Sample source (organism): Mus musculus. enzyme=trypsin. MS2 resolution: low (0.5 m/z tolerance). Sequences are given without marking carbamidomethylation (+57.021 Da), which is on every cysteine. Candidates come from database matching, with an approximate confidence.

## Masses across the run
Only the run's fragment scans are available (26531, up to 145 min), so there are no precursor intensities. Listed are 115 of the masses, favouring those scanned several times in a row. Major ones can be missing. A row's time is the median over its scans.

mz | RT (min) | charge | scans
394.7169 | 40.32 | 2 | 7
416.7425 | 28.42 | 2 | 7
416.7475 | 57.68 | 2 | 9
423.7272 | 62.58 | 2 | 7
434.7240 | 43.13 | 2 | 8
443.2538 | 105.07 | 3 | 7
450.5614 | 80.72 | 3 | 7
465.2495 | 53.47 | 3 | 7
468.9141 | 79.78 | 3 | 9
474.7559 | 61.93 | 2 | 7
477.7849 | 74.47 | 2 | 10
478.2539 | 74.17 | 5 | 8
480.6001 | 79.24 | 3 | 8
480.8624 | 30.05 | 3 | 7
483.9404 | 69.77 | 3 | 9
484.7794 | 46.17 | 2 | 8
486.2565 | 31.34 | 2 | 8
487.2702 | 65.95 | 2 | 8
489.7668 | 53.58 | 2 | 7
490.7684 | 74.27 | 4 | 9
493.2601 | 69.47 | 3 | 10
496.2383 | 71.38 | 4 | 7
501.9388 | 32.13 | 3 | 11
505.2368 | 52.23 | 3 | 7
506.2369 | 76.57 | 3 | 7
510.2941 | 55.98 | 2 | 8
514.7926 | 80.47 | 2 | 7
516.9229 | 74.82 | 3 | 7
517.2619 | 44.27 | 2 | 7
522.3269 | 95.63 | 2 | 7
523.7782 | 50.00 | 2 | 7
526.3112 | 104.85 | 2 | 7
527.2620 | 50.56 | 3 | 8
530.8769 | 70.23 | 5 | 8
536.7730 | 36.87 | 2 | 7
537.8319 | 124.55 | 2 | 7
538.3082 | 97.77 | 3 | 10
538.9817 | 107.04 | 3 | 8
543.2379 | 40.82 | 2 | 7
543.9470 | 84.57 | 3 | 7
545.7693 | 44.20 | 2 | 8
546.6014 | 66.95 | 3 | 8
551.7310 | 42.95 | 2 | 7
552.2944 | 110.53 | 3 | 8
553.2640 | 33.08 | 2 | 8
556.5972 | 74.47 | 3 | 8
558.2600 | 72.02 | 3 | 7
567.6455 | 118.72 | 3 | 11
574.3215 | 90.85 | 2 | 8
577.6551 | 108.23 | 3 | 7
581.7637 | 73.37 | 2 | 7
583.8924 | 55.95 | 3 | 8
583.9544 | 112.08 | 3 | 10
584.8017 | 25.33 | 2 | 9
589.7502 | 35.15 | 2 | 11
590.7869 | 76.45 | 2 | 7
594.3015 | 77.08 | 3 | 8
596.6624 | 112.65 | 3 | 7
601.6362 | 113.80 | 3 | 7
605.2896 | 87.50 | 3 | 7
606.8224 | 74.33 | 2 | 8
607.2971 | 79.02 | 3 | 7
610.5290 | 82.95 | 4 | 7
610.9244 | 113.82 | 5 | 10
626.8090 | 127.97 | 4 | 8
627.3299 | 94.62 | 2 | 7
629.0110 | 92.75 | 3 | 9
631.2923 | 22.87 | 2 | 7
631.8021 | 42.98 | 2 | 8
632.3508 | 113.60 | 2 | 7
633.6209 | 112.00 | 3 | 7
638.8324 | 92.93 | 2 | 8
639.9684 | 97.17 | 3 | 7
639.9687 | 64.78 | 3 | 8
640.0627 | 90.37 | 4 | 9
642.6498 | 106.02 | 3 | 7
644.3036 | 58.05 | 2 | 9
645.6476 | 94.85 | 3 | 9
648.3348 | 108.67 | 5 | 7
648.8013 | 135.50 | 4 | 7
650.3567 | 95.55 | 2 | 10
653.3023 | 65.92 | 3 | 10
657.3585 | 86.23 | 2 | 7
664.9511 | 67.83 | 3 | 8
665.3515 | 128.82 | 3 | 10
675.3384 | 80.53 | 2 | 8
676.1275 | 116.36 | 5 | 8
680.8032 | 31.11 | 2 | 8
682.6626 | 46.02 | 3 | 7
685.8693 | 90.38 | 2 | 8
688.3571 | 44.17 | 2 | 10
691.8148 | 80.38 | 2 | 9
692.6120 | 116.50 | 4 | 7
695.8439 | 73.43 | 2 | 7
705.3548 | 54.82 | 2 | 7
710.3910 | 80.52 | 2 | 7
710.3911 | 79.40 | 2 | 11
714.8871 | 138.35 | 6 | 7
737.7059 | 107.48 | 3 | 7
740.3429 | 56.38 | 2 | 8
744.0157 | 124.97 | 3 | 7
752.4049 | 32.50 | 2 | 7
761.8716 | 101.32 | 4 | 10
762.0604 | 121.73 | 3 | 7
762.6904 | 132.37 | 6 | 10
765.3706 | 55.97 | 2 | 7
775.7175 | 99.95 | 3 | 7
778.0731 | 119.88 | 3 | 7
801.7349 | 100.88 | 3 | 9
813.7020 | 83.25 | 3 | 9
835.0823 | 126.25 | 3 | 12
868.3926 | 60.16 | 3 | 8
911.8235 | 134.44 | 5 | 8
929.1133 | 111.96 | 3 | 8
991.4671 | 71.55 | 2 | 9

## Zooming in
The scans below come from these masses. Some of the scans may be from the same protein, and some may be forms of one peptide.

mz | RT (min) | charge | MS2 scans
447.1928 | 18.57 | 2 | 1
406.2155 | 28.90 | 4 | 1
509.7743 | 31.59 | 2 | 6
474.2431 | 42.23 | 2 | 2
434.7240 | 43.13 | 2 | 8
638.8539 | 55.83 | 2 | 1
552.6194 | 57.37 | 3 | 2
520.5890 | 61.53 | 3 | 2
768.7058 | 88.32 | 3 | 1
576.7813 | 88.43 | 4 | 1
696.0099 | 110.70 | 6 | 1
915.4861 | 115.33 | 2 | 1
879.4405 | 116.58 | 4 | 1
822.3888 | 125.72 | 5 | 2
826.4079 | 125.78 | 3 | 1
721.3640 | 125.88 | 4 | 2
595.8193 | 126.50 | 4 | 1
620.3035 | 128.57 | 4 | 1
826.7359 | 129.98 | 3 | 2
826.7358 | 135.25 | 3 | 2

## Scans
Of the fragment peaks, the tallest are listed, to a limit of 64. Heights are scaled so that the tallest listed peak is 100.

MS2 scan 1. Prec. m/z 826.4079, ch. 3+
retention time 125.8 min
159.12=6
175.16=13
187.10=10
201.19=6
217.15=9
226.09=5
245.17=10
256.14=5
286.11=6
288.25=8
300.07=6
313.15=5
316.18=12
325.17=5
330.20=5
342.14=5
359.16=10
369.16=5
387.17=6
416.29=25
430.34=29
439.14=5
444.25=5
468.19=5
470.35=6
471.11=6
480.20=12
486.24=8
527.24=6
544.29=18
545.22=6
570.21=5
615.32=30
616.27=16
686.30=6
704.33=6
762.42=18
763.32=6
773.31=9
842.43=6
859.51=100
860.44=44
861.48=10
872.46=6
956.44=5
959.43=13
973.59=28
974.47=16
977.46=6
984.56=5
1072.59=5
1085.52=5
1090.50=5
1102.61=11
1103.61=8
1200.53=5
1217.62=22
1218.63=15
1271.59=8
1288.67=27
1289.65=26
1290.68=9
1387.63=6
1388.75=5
Proposed peptide: VSNGAGSMSVSLVADENPFAQGALR
Assignment confidence: very high, 99%
What each peak is: 159.12 = a2, 175.16 = y1, 187.10 = b2, 288.25 = y2, 330.20 = a4, 359.16 = y3, 416.29 = y4, 430.34 = y8²⁺, 468.19 = b6-H2O, 486.24 = b6, 527.24 = y5-NH3, 544.29 = y5, 545.22 = y5 M+1, 615.32 = y6, 616.27 = y6 M+1, 686.30 = b8-H2O, 704.33 = b8, 762.42 = y7, 763.32 = y7 M+1, 773.31 = b9-H2O, 842.43 = y8-NH3, 859.51 = y8, 860.44 = y8 M+1, 872.46 = b10-H2O, 956.44 = y9-NH3, 959.43 = b11-H2O, 973.59 = y9, 974.47 = y9 M+1, 977.46 = b11, 1072.59 = b12-H2O, 1085.52 = y10-NH3, 1090.50 = b12, 1102.61 = y10, 1103.61 = y10 M+1, 1200.53 = y11-NH3, 1217.62 = y11, 1218.63 = y11 M+1, 1271.59 = y12-NH3, 1288.67 = y12, 1289.65 = y12 M+1, 1387.63 = y13, 1388.75 = y13 M+1

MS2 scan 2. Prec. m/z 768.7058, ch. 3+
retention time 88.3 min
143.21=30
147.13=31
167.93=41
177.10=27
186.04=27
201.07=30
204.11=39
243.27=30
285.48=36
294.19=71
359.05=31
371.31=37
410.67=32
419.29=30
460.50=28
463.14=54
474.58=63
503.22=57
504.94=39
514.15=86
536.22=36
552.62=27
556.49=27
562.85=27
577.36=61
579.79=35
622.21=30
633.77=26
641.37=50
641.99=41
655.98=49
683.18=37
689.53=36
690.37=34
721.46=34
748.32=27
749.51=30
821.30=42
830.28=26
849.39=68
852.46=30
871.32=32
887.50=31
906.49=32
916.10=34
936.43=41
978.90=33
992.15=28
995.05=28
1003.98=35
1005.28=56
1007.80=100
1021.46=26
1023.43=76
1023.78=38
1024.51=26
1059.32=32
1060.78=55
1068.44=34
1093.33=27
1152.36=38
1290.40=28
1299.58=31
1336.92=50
Proposed peptide: AVQHREVQGFESSTFSGYFK
Assignment confidence: very high, 99%
What each peak is: 143.21 = a2, 147.13 = y1, 294.19 = y2, 410.67 = b7²⁺, 419.29 = b4-NH3, 503.22 = b9²⁺, 514.15 = y4, 641.37 = b11²⁺, 721.46 = b6, 748.32 = y6, 849.39 = y7, 852.46 = b15²⁺, 936.43 = y8, 1023.43 = y9, 1152.36 = y10 or b10, 1299.58 = y11

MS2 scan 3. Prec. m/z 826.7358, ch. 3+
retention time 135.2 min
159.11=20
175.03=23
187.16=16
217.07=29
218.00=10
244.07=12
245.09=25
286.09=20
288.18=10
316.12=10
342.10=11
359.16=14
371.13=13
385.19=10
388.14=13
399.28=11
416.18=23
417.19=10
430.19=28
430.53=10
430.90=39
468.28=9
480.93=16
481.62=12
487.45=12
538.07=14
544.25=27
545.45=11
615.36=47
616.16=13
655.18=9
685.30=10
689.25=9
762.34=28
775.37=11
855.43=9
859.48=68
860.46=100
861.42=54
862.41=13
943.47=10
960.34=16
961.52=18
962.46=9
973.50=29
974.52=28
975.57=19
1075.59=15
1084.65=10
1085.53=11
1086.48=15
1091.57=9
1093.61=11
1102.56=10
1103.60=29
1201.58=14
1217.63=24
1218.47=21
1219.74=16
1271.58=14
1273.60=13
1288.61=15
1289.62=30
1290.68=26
Proposed peptide: VSN[Deamidated]GAGSMSVSLVADENPFAQGALR
Assignment confidence: low, 40%
Alternative assignments: anything else - low, 60%
What each peak is: 159.11 = a2, 175.03 = y1, 187.16 = b2, 288.18 = y2, 342.10 = b4-NH3 or y3-NH3, 359.16 = y3 or b4, 399.28 = y4-NH3, 416.18 = y4, 430.19 = b5, 487.45 = y9²⁺ or b6, 544.25 = y5, 545.45 = y5 M+1, 615.36 = y6, 762.34 = y7, 775.37 = b9-NH3, 859.48 = y8, 960.34 = b11-H2O, 973.50 = y9, 1085.53 = y10-NH3, 1091.57 = b12, 1102.56 = y10, 1217.63 = y11, 1218.47 = y11 M+1, 1288.61 = y12

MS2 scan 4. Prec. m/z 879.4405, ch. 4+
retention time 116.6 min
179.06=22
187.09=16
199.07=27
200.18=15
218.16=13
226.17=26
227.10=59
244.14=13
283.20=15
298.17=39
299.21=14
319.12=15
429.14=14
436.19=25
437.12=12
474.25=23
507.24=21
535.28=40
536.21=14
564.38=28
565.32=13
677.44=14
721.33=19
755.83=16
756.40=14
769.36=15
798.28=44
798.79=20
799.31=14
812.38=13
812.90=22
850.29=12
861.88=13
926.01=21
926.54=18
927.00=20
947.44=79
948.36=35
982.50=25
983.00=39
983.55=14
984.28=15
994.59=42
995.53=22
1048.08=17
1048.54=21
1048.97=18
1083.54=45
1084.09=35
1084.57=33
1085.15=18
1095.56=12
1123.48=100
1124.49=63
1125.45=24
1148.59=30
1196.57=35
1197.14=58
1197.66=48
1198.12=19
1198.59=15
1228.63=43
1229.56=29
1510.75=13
Proposed peptide: AQVHVSEEGGEPEAMLQVLGPKPALPEGTEDTAK
Assignment confidence: very high, 99%
What each peak is: 218.16 = y2, 319.12 = y3, 436.19 = b4, 474.25 = y9²⁺, 535.28 = b5, 536.21 = b5 M+1, 721.33 = y7, 755.83 = y15²⁺, 798.28 = y23³⁺, 850.29 = y8, 861.88 = y17²⁺, 926.01 = y18²⁺, 947.44 = y9, 948.36 = y9 M+1, 983.00 = y19²⁺, 1048.54 = y20²⁺, 1083.54 = y21²⁺, 1123.48 = b11, 1124.49 = b11 M+1, 1148.59 = y22²⁺ or y33³⁺, 1196.57 = y23²⁺, 1228.63 = y12, 1229.56 = y12 M+1, 1510.75 = y15

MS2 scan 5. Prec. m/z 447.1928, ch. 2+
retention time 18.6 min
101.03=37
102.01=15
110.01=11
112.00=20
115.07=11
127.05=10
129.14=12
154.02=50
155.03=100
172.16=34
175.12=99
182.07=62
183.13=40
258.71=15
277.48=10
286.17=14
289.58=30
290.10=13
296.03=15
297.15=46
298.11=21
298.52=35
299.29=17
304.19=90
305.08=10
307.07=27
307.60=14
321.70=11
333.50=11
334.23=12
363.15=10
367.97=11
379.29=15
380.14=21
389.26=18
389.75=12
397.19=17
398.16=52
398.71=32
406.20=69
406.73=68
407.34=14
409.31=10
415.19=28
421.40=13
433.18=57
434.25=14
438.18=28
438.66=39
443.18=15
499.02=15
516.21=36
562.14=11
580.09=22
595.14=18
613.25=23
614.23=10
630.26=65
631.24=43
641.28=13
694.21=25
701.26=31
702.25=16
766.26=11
Proposed peptide: QANM[Oxidation]EER
Assignment confidence: very high, 99%
What each peak is: 101.03 = a1, 172.16 = a2, 175.12 = y1, 182.07 = b2-H2O, 286.17 = a3 or y2-H2O, 296.03 = b3-H2O, 297.15 = b3-NH3, 304.19 = y2, 415.19 = y3-H2O, 433.18 = y3, 434.25 = y3 M+1, 438.18 = precursor-H2O²⁺, 443.18 = b4-H2O, 580.09 = y4, 694.21 = y5, 701.26 = b6-H2O

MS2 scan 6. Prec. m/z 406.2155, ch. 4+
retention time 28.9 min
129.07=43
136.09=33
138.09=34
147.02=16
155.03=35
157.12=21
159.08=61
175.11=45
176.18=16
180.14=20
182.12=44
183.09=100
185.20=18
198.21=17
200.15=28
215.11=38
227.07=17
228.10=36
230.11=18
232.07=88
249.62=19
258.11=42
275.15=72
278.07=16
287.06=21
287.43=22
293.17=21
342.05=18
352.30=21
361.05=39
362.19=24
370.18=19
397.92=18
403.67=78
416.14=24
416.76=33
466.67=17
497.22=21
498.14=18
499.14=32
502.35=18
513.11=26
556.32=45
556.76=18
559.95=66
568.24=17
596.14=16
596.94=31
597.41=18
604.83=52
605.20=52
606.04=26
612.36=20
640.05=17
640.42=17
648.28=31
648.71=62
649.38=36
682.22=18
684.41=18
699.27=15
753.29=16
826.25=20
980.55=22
Proposed peptide: VQVSPERTQVHEGR
Assignment confidence: very high, 99%
What each peak is: 175.11 = y1, 200.15 = a2, 228.10 = b2, 232.07 = y2, 249.62 = y4²⁺, 361.05 = y3, 403.67 = y10³⁺, 498.14 = y4, 513.11 = b9²⁺, 556.32 = y9²⁺, 604.83 = y10²⁺, 640.42 = b6, 648.71 = y11²⁺, 826.25 = y7

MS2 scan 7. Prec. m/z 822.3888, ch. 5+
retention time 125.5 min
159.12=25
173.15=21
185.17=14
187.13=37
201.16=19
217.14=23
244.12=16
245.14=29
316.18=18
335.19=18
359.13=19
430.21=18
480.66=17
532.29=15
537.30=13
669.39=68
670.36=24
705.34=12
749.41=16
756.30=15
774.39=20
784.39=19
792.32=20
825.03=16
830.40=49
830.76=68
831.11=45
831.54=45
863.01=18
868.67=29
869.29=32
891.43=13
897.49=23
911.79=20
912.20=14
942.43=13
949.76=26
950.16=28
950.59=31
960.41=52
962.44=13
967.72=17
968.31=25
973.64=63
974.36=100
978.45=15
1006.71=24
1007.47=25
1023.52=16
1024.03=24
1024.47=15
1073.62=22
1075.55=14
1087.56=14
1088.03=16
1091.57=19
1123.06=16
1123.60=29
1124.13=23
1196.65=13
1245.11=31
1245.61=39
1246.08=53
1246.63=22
Proposed peptide: VSN[Deamidated]GAGSMSVSLVADENPFAQGALRSEDCFILDHGRDGK
Assignment confidence: high, 90%
What each peak is: 159.12 = a2, 187.13 = b2, 335.19 = y6²⁺, 359.13 = b4, 430.21 = b5, 532.29 = y5, 669.39 = y6, 670.36 = y6 M+1, 705.34 = b8, 774.39 = b9-H2O, 784.39 = y7, 792.32 = b9, 830.76 = y22³⁺, 868.67 = y23³⁺, 891.43 = b10, 897.49 = y8, 960.41 = b11-H2O, 968.31 = b20²⁺, 973.64 = y26³⁺, 978.45 = b11, 1006.71 = y27³⁺, 1073.62 = b12-H2O or y29³⁺, 1087.56 = y19²⁺, 1091.57 = b12, 1123.06 = y20²⁺, 1196.65 = y21²⁺, 1245.11 = y22²⁺

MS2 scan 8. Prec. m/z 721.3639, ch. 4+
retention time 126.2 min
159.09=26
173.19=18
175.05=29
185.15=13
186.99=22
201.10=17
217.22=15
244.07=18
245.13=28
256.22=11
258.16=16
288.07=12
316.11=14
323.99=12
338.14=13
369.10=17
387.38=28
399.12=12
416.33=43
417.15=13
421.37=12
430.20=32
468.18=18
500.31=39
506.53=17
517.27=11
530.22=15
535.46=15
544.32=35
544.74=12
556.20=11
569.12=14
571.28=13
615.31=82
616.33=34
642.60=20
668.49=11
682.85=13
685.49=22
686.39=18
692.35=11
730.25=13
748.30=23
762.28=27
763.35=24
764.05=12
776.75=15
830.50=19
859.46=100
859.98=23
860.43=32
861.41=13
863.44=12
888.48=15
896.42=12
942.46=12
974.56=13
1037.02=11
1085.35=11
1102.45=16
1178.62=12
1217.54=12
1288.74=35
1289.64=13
Against scan 1, this peptide measures about 405.22 Da heavier. Recurring here: scan 1's y5, y6, y7, y8, y8²⁺, y10, y11 and y12.
Proposed peptide: LYKVSN[Deamidated]GAGSMSVSLVADENPFAQGALR
Assignment confidence: high, 90%
What each peak is: 175.05 = y1, 288.07 = y2, 399.12 = y4-NH3, 416.33 = y4, 417.15 = y4 M+1, 430.20 = y8²⁺, 544.32 = y5, 615.31 = y6, 616.33 = y6 M+1, 682.85 = b14-H2O²⁺, 748.30 = b15²⁺, 762.28 = y7, 859.46 = y8, 1102.45 = y10, 1178.62 = b12-H2O, 1217.54 = y11, 1288.74 = y12, 1289.64 = y12 M+1

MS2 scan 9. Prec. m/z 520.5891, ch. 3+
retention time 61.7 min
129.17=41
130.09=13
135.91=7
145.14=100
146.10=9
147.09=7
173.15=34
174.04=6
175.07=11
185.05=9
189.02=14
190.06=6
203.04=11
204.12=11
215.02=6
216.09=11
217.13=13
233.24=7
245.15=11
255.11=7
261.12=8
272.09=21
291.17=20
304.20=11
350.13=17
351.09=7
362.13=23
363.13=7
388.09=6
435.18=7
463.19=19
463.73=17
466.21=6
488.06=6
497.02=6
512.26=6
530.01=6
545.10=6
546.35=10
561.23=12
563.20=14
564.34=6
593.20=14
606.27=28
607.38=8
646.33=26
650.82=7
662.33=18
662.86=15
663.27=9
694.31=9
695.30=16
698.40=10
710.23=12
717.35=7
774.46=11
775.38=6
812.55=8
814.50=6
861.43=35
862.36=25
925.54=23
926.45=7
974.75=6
Proposed peptide: TASDFISKM[Oxidation]QYPR
Assignment confidence: very high, 99%
What each peak is: 135.91 = imm Y, 145.14 = a2, 173.15 = b2, 175.07 = y1, 255.11 = y2-NH3, 272.09 = y2, 362.13 = b7²⁺, 435.18 = y3, 463.73 = y7²⁺, 563.20 = y4, 564.34 = y4 M+1, 593.20 = y9²⁺, 650.82 = y10²⁺, 694.31 = y11²⁺, 710.23 = y5, 925.54 = y7, 926.45 = y7 M+1

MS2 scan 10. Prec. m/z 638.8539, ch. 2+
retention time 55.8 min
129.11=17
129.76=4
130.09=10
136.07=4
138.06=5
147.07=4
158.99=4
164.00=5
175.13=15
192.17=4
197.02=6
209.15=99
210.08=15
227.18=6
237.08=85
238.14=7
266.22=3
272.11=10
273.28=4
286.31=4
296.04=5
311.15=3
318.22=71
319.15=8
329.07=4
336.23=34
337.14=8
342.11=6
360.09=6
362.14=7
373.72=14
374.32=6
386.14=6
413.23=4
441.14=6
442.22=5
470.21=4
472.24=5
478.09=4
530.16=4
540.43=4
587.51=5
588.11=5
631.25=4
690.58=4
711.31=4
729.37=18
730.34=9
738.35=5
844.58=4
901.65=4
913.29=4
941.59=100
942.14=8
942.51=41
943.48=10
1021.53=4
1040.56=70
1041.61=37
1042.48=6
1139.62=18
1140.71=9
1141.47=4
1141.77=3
Proposed peptide: HVVPN[Deamidated]EVVVQR
Assignment confidence: moderate, 75%
Alternative assignments: HVVPNEVVVQ[Deamidated]R - very low, 10%; anything else - very low, 15%
What each peak is (top candidate): 175.13 = y1, 209.15 = a2, 237.08 = b2, 318.22 = b3-H2O, 336.23 = b3, 711.31 = y6-H2O, 729.37 = y6, 730.34 = y6 M+1, 844.58 = y7, 941.59 = y8, 1040.56 = y9, 1041.61 = y9 M+1, 1139.62 = y10, 1140.71 = y10 M+1

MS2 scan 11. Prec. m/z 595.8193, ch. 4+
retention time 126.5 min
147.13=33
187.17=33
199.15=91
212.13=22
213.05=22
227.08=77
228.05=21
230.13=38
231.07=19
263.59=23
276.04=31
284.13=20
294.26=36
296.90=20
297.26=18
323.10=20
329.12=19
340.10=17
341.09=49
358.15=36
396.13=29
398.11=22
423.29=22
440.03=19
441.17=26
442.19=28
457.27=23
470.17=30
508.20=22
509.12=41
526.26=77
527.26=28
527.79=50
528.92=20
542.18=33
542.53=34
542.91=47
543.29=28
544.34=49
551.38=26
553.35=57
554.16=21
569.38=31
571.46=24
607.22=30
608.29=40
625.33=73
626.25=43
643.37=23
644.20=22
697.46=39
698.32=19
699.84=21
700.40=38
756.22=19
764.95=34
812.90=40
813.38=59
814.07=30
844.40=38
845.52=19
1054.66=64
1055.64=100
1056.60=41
Proposed peptide: QTQVSVLPEGGETPLFKQFFK
Assignment confidence: very high, 99%
What each peak is: 147.13 = y1, 212.13 = b2-H2O, 230.13 = b2, 294.26 = y2, 358.15 = b3, 441.17 = y3, 457.27 = b4, 542.53 = y14³⁺, 544.34 = b5, 551.38 = y4-H2O, 569.38 = y4, 625.33 = b6-H2O, 643.37 = b6, 697.46 = y5, 698.32 = y5 M+1, 699.84 = y12²⁺, 813.38 = y14²⁺, 844.40 = y6, 845.52 = y6 M+1, 1054.66 = y8

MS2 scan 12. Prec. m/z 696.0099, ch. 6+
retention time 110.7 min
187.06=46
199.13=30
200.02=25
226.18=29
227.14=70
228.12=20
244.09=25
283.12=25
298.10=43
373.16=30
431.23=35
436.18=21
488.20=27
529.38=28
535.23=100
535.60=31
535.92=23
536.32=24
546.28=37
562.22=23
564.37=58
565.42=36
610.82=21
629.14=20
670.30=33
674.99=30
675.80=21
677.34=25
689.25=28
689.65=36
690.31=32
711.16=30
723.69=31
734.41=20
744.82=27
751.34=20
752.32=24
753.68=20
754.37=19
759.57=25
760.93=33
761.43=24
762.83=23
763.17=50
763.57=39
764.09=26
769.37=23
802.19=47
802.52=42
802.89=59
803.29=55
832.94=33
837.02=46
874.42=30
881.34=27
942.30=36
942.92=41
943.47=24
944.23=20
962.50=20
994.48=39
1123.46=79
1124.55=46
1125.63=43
Compared with scan 4, this peptide measures about 656.28 Da heavier. Shared peaks include that scan's b4, b5 and b11. Moved by the same mass, divided by the ion's charge: that scan's y2 to 874.42 (y8 here), y9²⁺ to 802.52 (y15²⁺ here).
Proposed peptide: AQVHVSEEGGEPEAMLQVLGPKPALPEGTEDTAKEDAANR
Assignment confidence: very high, 99%
What each peak is: 431.23 = y4, 436.18 = b4, 488.20 = y9²⁺, 535.23 = b5, 546.28 = y5, 562.22 = b11²⁺, 689.25 = y13²⁺, 734.41 = b7-NH3, 751.34 = b7, 760.93 = y22³⁺, 763.17 = b22³⁺, 802.52 = y15²⁺, 803.29 = y7, 832.94 = b16²⁺, 874.42 = y8, 942.92 = y18²⁺, 994.48 = b10, 1123.46 = b11, 1124.55 = b11 M+1

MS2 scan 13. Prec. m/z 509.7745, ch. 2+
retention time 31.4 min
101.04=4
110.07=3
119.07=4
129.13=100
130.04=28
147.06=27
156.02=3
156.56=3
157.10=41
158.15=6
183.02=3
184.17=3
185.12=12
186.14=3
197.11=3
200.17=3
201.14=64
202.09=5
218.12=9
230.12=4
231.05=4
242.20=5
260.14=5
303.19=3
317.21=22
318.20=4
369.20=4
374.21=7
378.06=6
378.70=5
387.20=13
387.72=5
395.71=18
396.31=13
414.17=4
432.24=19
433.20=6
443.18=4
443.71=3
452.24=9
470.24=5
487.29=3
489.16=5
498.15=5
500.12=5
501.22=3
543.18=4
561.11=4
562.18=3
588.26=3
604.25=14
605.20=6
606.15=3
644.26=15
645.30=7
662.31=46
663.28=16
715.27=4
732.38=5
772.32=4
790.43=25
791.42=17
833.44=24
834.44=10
Proposed peptide: no confident match

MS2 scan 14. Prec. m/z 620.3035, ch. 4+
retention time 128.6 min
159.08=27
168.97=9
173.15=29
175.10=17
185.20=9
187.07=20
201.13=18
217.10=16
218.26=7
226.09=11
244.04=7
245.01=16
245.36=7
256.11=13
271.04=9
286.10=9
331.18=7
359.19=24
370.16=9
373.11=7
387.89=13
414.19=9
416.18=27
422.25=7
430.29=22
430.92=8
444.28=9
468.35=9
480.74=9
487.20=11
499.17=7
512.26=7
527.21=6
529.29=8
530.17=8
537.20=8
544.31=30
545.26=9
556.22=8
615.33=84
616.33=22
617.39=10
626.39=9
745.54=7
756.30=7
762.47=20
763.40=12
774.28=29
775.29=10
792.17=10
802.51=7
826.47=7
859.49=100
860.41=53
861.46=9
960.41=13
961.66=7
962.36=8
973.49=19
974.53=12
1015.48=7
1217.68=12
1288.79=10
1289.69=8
Compared with scan 1, the neutral mass is about 0.98 Da heavier. Recurring here: that scan's y1, y4, y5, y6, y7, y8, y9 and y11.
Proposed peptide: VSN[Deamidated]GAGSMSVSLVADENPFAQGALR
Assignment confidence: low, 60%
Alternative assignments: anything else - low, 40%
What each peak is: 159.08 = a2, 175.10 = y1, 187.07 = b2, 331.18 = a4, 359.19 = y3 or b4, 416.18 = y4, 430.29 = y8²⁺ or b5, 487.20 = b6, 527.21 = y5-NH3, 537.20 = b12-H2O²⁺, 544.31 = y5, 545.26 = y5 M+1, 556.22 = b7-H2O, 615.33 = y6, 616.33 = y6 M+1, 762.47 = y7, 763.40 = y7 M+1, 774.28 = b9-H2O, 792.17 = b9, 859.49 = y8, 860.41 = y8 M+1, 960.41 = b11-H2O, 973.49 = y9, 974.53 = y9 M+1, 1217.68 = y11

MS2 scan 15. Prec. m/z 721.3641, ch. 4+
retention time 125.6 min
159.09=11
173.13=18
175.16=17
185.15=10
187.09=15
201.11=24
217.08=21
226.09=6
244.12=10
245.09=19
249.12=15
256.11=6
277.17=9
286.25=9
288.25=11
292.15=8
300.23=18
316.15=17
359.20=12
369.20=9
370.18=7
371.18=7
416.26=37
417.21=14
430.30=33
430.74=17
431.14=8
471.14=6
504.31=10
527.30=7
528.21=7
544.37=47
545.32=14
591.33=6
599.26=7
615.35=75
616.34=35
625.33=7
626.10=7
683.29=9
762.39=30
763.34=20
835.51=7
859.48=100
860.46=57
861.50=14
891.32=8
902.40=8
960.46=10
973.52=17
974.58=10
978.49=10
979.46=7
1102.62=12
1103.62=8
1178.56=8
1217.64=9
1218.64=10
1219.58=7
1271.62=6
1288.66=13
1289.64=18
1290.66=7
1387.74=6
Same precursor as scan 8. Shared peaks include that scan's y5, y6, y7, y8, y8²⁺, y10, y11 and y12.
Proposed peptide: LYKVSN[Deamidated]GAGSMSVSLVADENPFAQGALR
Assignment confidence: high, 90%
What each peak is: 175.16 = y1, 249.12 = a2, 277.17 = b2, 288.25 = y2, 359.20 = y3, 416.26 = y4, 417.21 = y4 M+1, 430.30 = y8²⁺, 504.31 = b4, 527.30 = y5-NH3, 544.37 = y5, 545.32 = y5 M+1, 591.33 = b5, 599.26 = b12²⁺, 615.35 = y6, 616.34 = y6 M+1, 683.29 = b14-NH3²⁺ or b14-H2O²⁺, 762.39 = y7, 859.48 = y8, 860.46 = y8 M+1, 960.46 = b10-H2O, 973.52 = y9, 974.58 = y9 M+1, 978.49 = b10, 979.46 = b10 M+1, 1102.62 = y10, 1103.62 = y10 M+1, 1178.56 = b12-H2O, 1217.64 = y11, 1271.62 = y12-NH3, 1288.66 = y12, 1387.74 = y13

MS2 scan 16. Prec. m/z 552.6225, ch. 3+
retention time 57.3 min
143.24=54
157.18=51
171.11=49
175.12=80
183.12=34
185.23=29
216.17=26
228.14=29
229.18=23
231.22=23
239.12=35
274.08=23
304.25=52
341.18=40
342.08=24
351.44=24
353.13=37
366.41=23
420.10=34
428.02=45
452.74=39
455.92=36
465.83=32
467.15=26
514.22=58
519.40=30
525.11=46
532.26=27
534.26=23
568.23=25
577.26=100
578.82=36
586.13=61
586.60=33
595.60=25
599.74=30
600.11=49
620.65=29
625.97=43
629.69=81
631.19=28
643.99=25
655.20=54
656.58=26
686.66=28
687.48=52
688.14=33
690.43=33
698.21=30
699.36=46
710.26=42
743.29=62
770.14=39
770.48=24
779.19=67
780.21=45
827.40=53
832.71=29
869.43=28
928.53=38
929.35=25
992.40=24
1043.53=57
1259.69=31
Proposed peptide: VALNSKDTHICLER
Assignment confidence: very high, 99%
What each peak is: 171.11 = b2, 175.12 = y1, 304.25 = y2, 577.26 = y4, 586.13 = y9²⁺, 620.65 = b11²⁺, 629.69 = y10²⁺, 686.66 = y11²⁺, 690.43 = y5, 743.29 = y12²⁺, 779.19 = y13²⁺, 827.40 = y6, 928.53 = y7, 929.35 = y7 M+1, 1043.53 = y8

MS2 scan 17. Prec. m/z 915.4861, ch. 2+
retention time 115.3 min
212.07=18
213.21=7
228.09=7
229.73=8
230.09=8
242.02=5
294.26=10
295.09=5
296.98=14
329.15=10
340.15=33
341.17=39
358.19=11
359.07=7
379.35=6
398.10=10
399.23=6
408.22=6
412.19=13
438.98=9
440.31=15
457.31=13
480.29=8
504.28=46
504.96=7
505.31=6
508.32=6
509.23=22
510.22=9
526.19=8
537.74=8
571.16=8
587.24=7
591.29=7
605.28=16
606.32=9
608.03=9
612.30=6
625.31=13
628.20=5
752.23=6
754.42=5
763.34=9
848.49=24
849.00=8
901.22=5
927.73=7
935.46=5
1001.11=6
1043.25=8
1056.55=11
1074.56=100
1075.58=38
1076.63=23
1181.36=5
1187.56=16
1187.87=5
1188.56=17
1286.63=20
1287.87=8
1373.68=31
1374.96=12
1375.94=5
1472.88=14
Against scan 11, this peptide measures about 550.29 Da lighter. The peaks in common include scan 11's b2, b3, b4 and y2. Shifted by that mass, divided by the ion's charge: scan 11's y8 to 504.28 (y4 here), y14²⁺ to 537.74 (y10²⁺ here).
Proposed peptide: QTQVSVLPEGGETPLFK
Assignment confidence: very high, 99%
What each peak is: 212.07 = b2-H2O, 230.09 = b2, 294.26 = y2, 340.15 = b3-H2O, 341.17 = b3-NH3, 358.19 = b3, 440.31 = b4-NH3, 457.31 = b4, 480.29 = y9-H2O²⁺, 504.28 = y4, 526.19 = b5-H2O, 537.74 = y10²⁺, 587.24 = y5-H2O, 605.28 = y5, 625.31 = b6-H2O, 848.49 = y8, 1056.55 = y10-H2O, 1074.56 = y10, 1075.58 = y10 M+1, 1187.56 = y11, 1286.63 = y12, 1373.68 = y13, 1472.88 = y14

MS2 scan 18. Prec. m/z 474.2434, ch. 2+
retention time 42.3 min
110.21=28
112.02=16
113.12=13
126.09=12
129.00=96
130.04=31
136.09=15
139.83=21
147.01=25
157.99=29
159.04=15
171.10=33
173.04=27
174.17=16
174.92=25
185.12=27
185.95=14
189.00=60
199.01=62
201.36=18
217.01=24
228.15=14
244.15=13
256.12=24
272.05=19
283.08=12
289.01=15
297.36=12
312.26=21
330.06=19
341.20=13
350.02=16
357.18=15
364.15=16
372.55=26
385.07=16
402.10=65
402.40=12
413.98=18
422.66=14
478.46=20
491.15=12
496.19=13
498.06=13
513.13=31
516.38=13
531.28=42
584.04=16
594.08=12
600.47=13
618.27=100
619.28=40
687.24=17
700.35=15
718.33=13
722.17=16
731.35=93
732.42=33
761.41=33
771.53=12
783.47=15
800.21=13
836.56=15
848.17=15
Proposed peptide: ESLSEINR
Assignment confidence: very high, 99%
What each peak is: 174.92 = y1, 189.00 = a2, 199.01 = b2-H2O, 217.01 = b2, 272.05 = y2-NH3, 289.01 = y2, 330.06 = b3, 402.10 = y3, 531.28 = y4, 618.27 = y5, 619.28 = y5 M+1, 731.35 = y6, 732.42 = y6 M+1

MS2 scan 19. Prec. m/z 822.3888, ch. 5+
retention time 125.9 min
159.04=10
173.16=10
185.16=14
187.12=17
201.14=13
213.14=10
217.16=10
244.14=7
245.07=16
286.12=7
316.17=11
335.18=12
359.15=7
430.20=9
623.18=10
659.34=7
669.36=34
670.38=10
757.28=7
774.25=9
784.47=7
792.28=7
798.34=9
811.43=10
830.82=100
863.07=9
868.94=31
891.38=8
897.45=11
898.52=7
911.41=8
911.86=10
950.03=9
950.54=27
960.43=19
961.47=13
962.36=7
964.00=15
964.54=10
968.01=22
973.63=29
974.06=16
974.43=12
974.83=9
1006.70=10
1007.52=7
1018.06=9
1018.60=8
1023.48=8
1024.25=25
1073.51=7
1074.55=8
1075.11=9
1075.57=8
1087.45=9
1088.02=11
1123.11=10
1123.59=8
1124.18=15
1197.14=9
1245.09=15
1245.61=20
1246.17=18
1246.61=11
Proposed peptide: VSN[Deamidated]GAGSMSVSLVADENPFAQGALRSEDCFILDHGRDGK
Assignment confidence: low, 40%
Alternative assignments: anything else - low, 60%
What each peak is: 159.04 = a2, 187.12 = b2, 244.14 = b6²⁺, 335.18 = y6²⁺, 359.15 = b4, 430.20 = b5, 659.34 = y11²⁺, 669.36 = y6, 670.38 = y6 M+1, 774.25 = b9-H2O, 784.47 = y7, 792.28 = b9, 798.34 = y21³⁺, 830.82 = y22³⁺, 891.38 = b10, 897.45 = y8, 898.52 = y8 M+1, 950.03 = y25³⁺, 960.43 = b11-H2O, 961.47 = b11-H2O M+1, 968.01 = b20²⁺, 973.63 = y26³⁺, 1006.70 = y27³⁺, 1074.55 = b12-NH3, 1088.02 = y19²⁺, 1123.11 = y20²⁺, 1245.09 = y22²⁺

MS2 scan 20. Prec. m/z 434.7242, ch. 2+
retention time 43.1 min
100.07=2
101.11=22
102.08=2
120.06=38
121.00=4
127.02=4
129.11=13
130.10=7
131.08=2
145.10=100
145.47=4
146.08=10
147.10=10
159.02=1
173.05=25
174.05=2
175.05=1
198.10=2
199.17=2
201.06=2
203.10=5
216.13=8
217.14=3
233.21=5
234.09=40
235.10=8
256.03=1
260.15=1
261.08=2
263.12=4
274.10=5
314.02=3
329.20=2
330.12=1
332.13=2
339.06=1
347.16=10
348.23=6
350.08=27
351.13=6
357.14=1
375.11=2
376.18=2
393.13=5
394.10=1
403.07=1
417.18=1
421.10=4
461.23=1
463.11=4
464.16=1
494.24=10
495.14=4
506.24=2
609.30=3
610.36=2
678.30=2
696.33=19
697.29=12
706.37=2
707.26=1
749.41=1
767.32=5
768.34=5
Proposed peptide: TASDFISK
Assignment confidence: very high, 99%
What each peak is: 120.06 = imm F, 129.11 = y1-H2O, 145.10 = a2, 147.10 = y1, 173.05 = b2, 216.13 = y2-H2O, 234.09 = y2, 329.20 = y3-H2O, 347.16 = y3, 375.11 = b4, 494.24 = y4, 495.14 = y4 M+1, 609.30 = y5, 610.36 = y5 M+1, 696.33 = y6, 767.32 = y7

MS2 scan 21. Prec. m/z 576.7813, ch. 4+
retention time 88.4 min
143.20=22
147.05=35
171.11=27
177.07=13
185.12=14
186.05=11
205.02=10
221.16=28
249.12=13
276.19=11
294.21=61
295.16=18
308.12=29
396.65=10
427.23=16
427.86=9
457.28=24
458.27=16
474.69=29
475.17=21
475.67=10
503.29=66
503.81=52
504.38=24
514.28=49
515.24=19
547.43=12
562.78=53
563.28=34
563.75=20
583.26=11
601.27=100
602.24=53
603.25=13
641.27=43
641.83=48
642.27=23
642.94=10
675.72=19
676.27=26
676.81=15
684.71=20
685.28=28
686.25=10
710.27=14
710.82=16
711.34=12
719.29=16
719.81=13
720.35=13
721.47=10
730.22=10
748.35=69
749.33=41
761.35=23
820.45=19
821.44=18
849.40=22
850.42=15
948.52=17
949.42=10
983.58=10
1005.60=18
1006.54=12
The same neutral mass as scan 2, at another charge and at about the same time. The peaks in common include that scan's b9²⁺, b11²⁺, y1, y2, y4, y6 and y7.
Proposed peptide: AVQHREVQGFESSTFSGYFK
Assignment confidence: very high, 99%
What each peak is: 143.20 = a2, 147.05 = y1, 171.11 = b2, 276.19 = y2-H2O, 294.21 = y2, 457.28 = y3, 503.29 = b9²⁺, 514.28 = y4, 515.24 = y4 M+1, 583.26 = y5-H2O, 601.27 = y5, 641.27 = b11²⁺, 685.28 = b12²⁺, 748.35 = y6, 749.33 = y6 M+1, 820.45 = b7, 849.40 = y7, 850.42 = y7 M+1, 948.52 = b8, 949.42 = b8 M+1, 1005.60 = b9, 1006.54 = b9 M+1

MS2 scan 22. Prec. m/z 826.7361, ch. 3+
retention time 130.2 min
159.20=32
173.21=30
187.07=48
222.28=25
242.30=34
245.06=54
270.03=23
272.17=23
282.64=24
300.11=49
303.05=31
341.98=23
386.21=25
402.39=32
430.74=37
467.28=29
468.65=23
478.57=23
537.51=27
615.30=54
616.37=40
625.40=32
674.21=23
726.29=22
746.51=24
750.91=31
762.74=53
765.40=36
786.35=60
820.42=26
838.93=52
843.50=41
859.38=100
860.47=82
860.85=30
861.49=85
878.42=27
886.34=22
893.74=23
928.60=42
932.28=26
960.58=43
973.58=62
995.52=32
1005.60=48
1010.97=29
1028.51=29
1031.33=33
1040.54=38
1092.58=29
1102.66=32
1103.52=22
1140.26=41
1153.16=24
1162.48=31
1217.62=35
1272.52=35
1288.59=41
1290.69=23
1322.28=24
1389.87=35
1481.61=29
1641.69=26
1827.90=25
Proposed peptide: VSN[Deamidated]GAGSMSVSLVADENPFAQGALR
Assignment confidence: low, 40%
Alternative assignments: anything else - low, 60%
What each peak is: 159.20 = a2, 187.07 = b2, 270.03 = y2-H2O, 341.98 = b4-NH3 or y3-NH3, 537.51 = b12-H2O²⁺, 615.30 = y6, 750.91 = y14²⁺, 859.38 = y8, 878.42 = y17-H2O²⁺, 932.28 = b19²⁺, 973.58 = y9, 1102.66 = y10, 1103.52 = y10 M+1, 1217.62 = y11, 1288.59 = y12

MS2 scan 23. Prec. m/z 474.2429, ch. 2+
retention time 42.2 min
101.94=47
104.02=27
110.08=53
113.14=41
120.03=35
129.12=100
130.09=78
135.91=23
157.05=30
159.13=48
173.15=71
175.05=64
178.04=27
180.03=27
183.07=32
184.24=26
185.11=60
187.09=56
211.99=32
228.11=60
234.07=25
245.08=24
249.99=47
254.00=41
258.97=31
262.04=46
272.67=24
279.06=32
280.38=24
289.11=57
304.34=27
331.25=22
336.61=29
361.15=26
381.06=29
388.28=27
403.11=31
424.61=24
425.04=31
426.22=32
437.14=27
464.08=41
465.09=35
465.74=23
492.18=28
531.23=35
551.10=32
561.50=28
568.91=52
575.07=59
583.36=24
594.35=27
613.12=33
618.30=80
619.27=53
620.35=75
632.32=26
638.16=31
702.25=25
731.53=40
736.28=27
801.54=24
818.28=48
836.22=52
Proposed peptide: no confident match

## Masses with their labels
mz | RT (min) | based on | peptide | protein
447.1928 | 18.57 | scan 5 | QANM[Oxidation]EER | Gsn
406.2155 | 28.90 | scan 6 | VQVSPERTQVHEGR | Hspg2
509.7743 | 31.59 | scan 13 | unassigned | -
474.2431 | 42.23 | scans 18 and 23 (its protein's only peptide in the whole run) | ESLSEINR | Ripor2 (rests on one peptide)
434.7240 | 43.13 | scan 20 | TASDFISK | Gsn
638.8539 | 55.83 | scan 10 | HVVPN[Deamidated]EVVVQR (site uncertain) | Gsn
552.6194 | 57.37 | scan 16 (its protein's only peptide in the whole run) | VALNSKDTHICLER | Wdr43 (rests on one peptide)
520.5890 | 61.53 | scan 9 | TASDFISKM[Oxidation]QYPR | Gsn
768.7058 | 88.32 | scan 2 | AVQHREVQGFESSTFSGYFK | Gsn
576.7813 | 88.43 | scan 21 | AVQHREVQGFESSTFSGYFK | Gsn
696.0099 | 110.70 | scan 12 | AQVHVSEEGGEPEAMLQVLGPKPALPEGTEDTAKEDAANR | Gsn
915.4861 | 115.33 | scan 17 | QTQVSVLPEGGETPLFK | Gsn
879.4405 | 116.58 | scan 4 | AQVHVSEEGGEPEAMLQVLGPKPALPEGTEDTAK | Gsn
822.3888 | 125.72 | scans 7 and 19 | VSN[Deamidated]GAGSMSVSLVADENPFAQGALRSEDCFILDHGRDGK | Gsn
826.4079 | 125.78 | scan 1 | VSNGAGSMSVSLVADENPFAQGALR | Gsn
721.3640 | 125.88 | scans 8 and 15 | LYKVSN[Deamidated]GAGSMSVSLVADENPFAQGALR | Gsn
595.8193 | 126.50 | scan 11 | QTQVSVLPEGGETPLFKQFFK | Gsn
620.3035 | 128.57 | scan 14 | VSN[Deamidated]GAGSMSVSLVADENPFAQGALR (uncertain) | Gsn, if the peptide is right
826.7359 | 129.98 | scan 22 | VSN[Deamidated]GAGSMSVSLVADENPFAQGALR (only a guess) | Gsn, if the peptide is right
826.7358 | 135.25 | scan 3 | VSN[Deamidated]GAGSMSVSLVADENPFAQGALR (only a guess) | Gsn, if the peptide is right

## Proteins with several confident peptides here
- Scans 1, 2, 4, 5, 7, 8, 9, 10, 11, 12, 15, 17, 20 and 21: 12 peptides of Gelsolin (Gsn, P13020). These scans cover residues 141-160, 176-186, 254-293, 298-339, 347-353 and 359-392 of its 780 residues. Scans 3, 14, 19 and 22 may belong here too.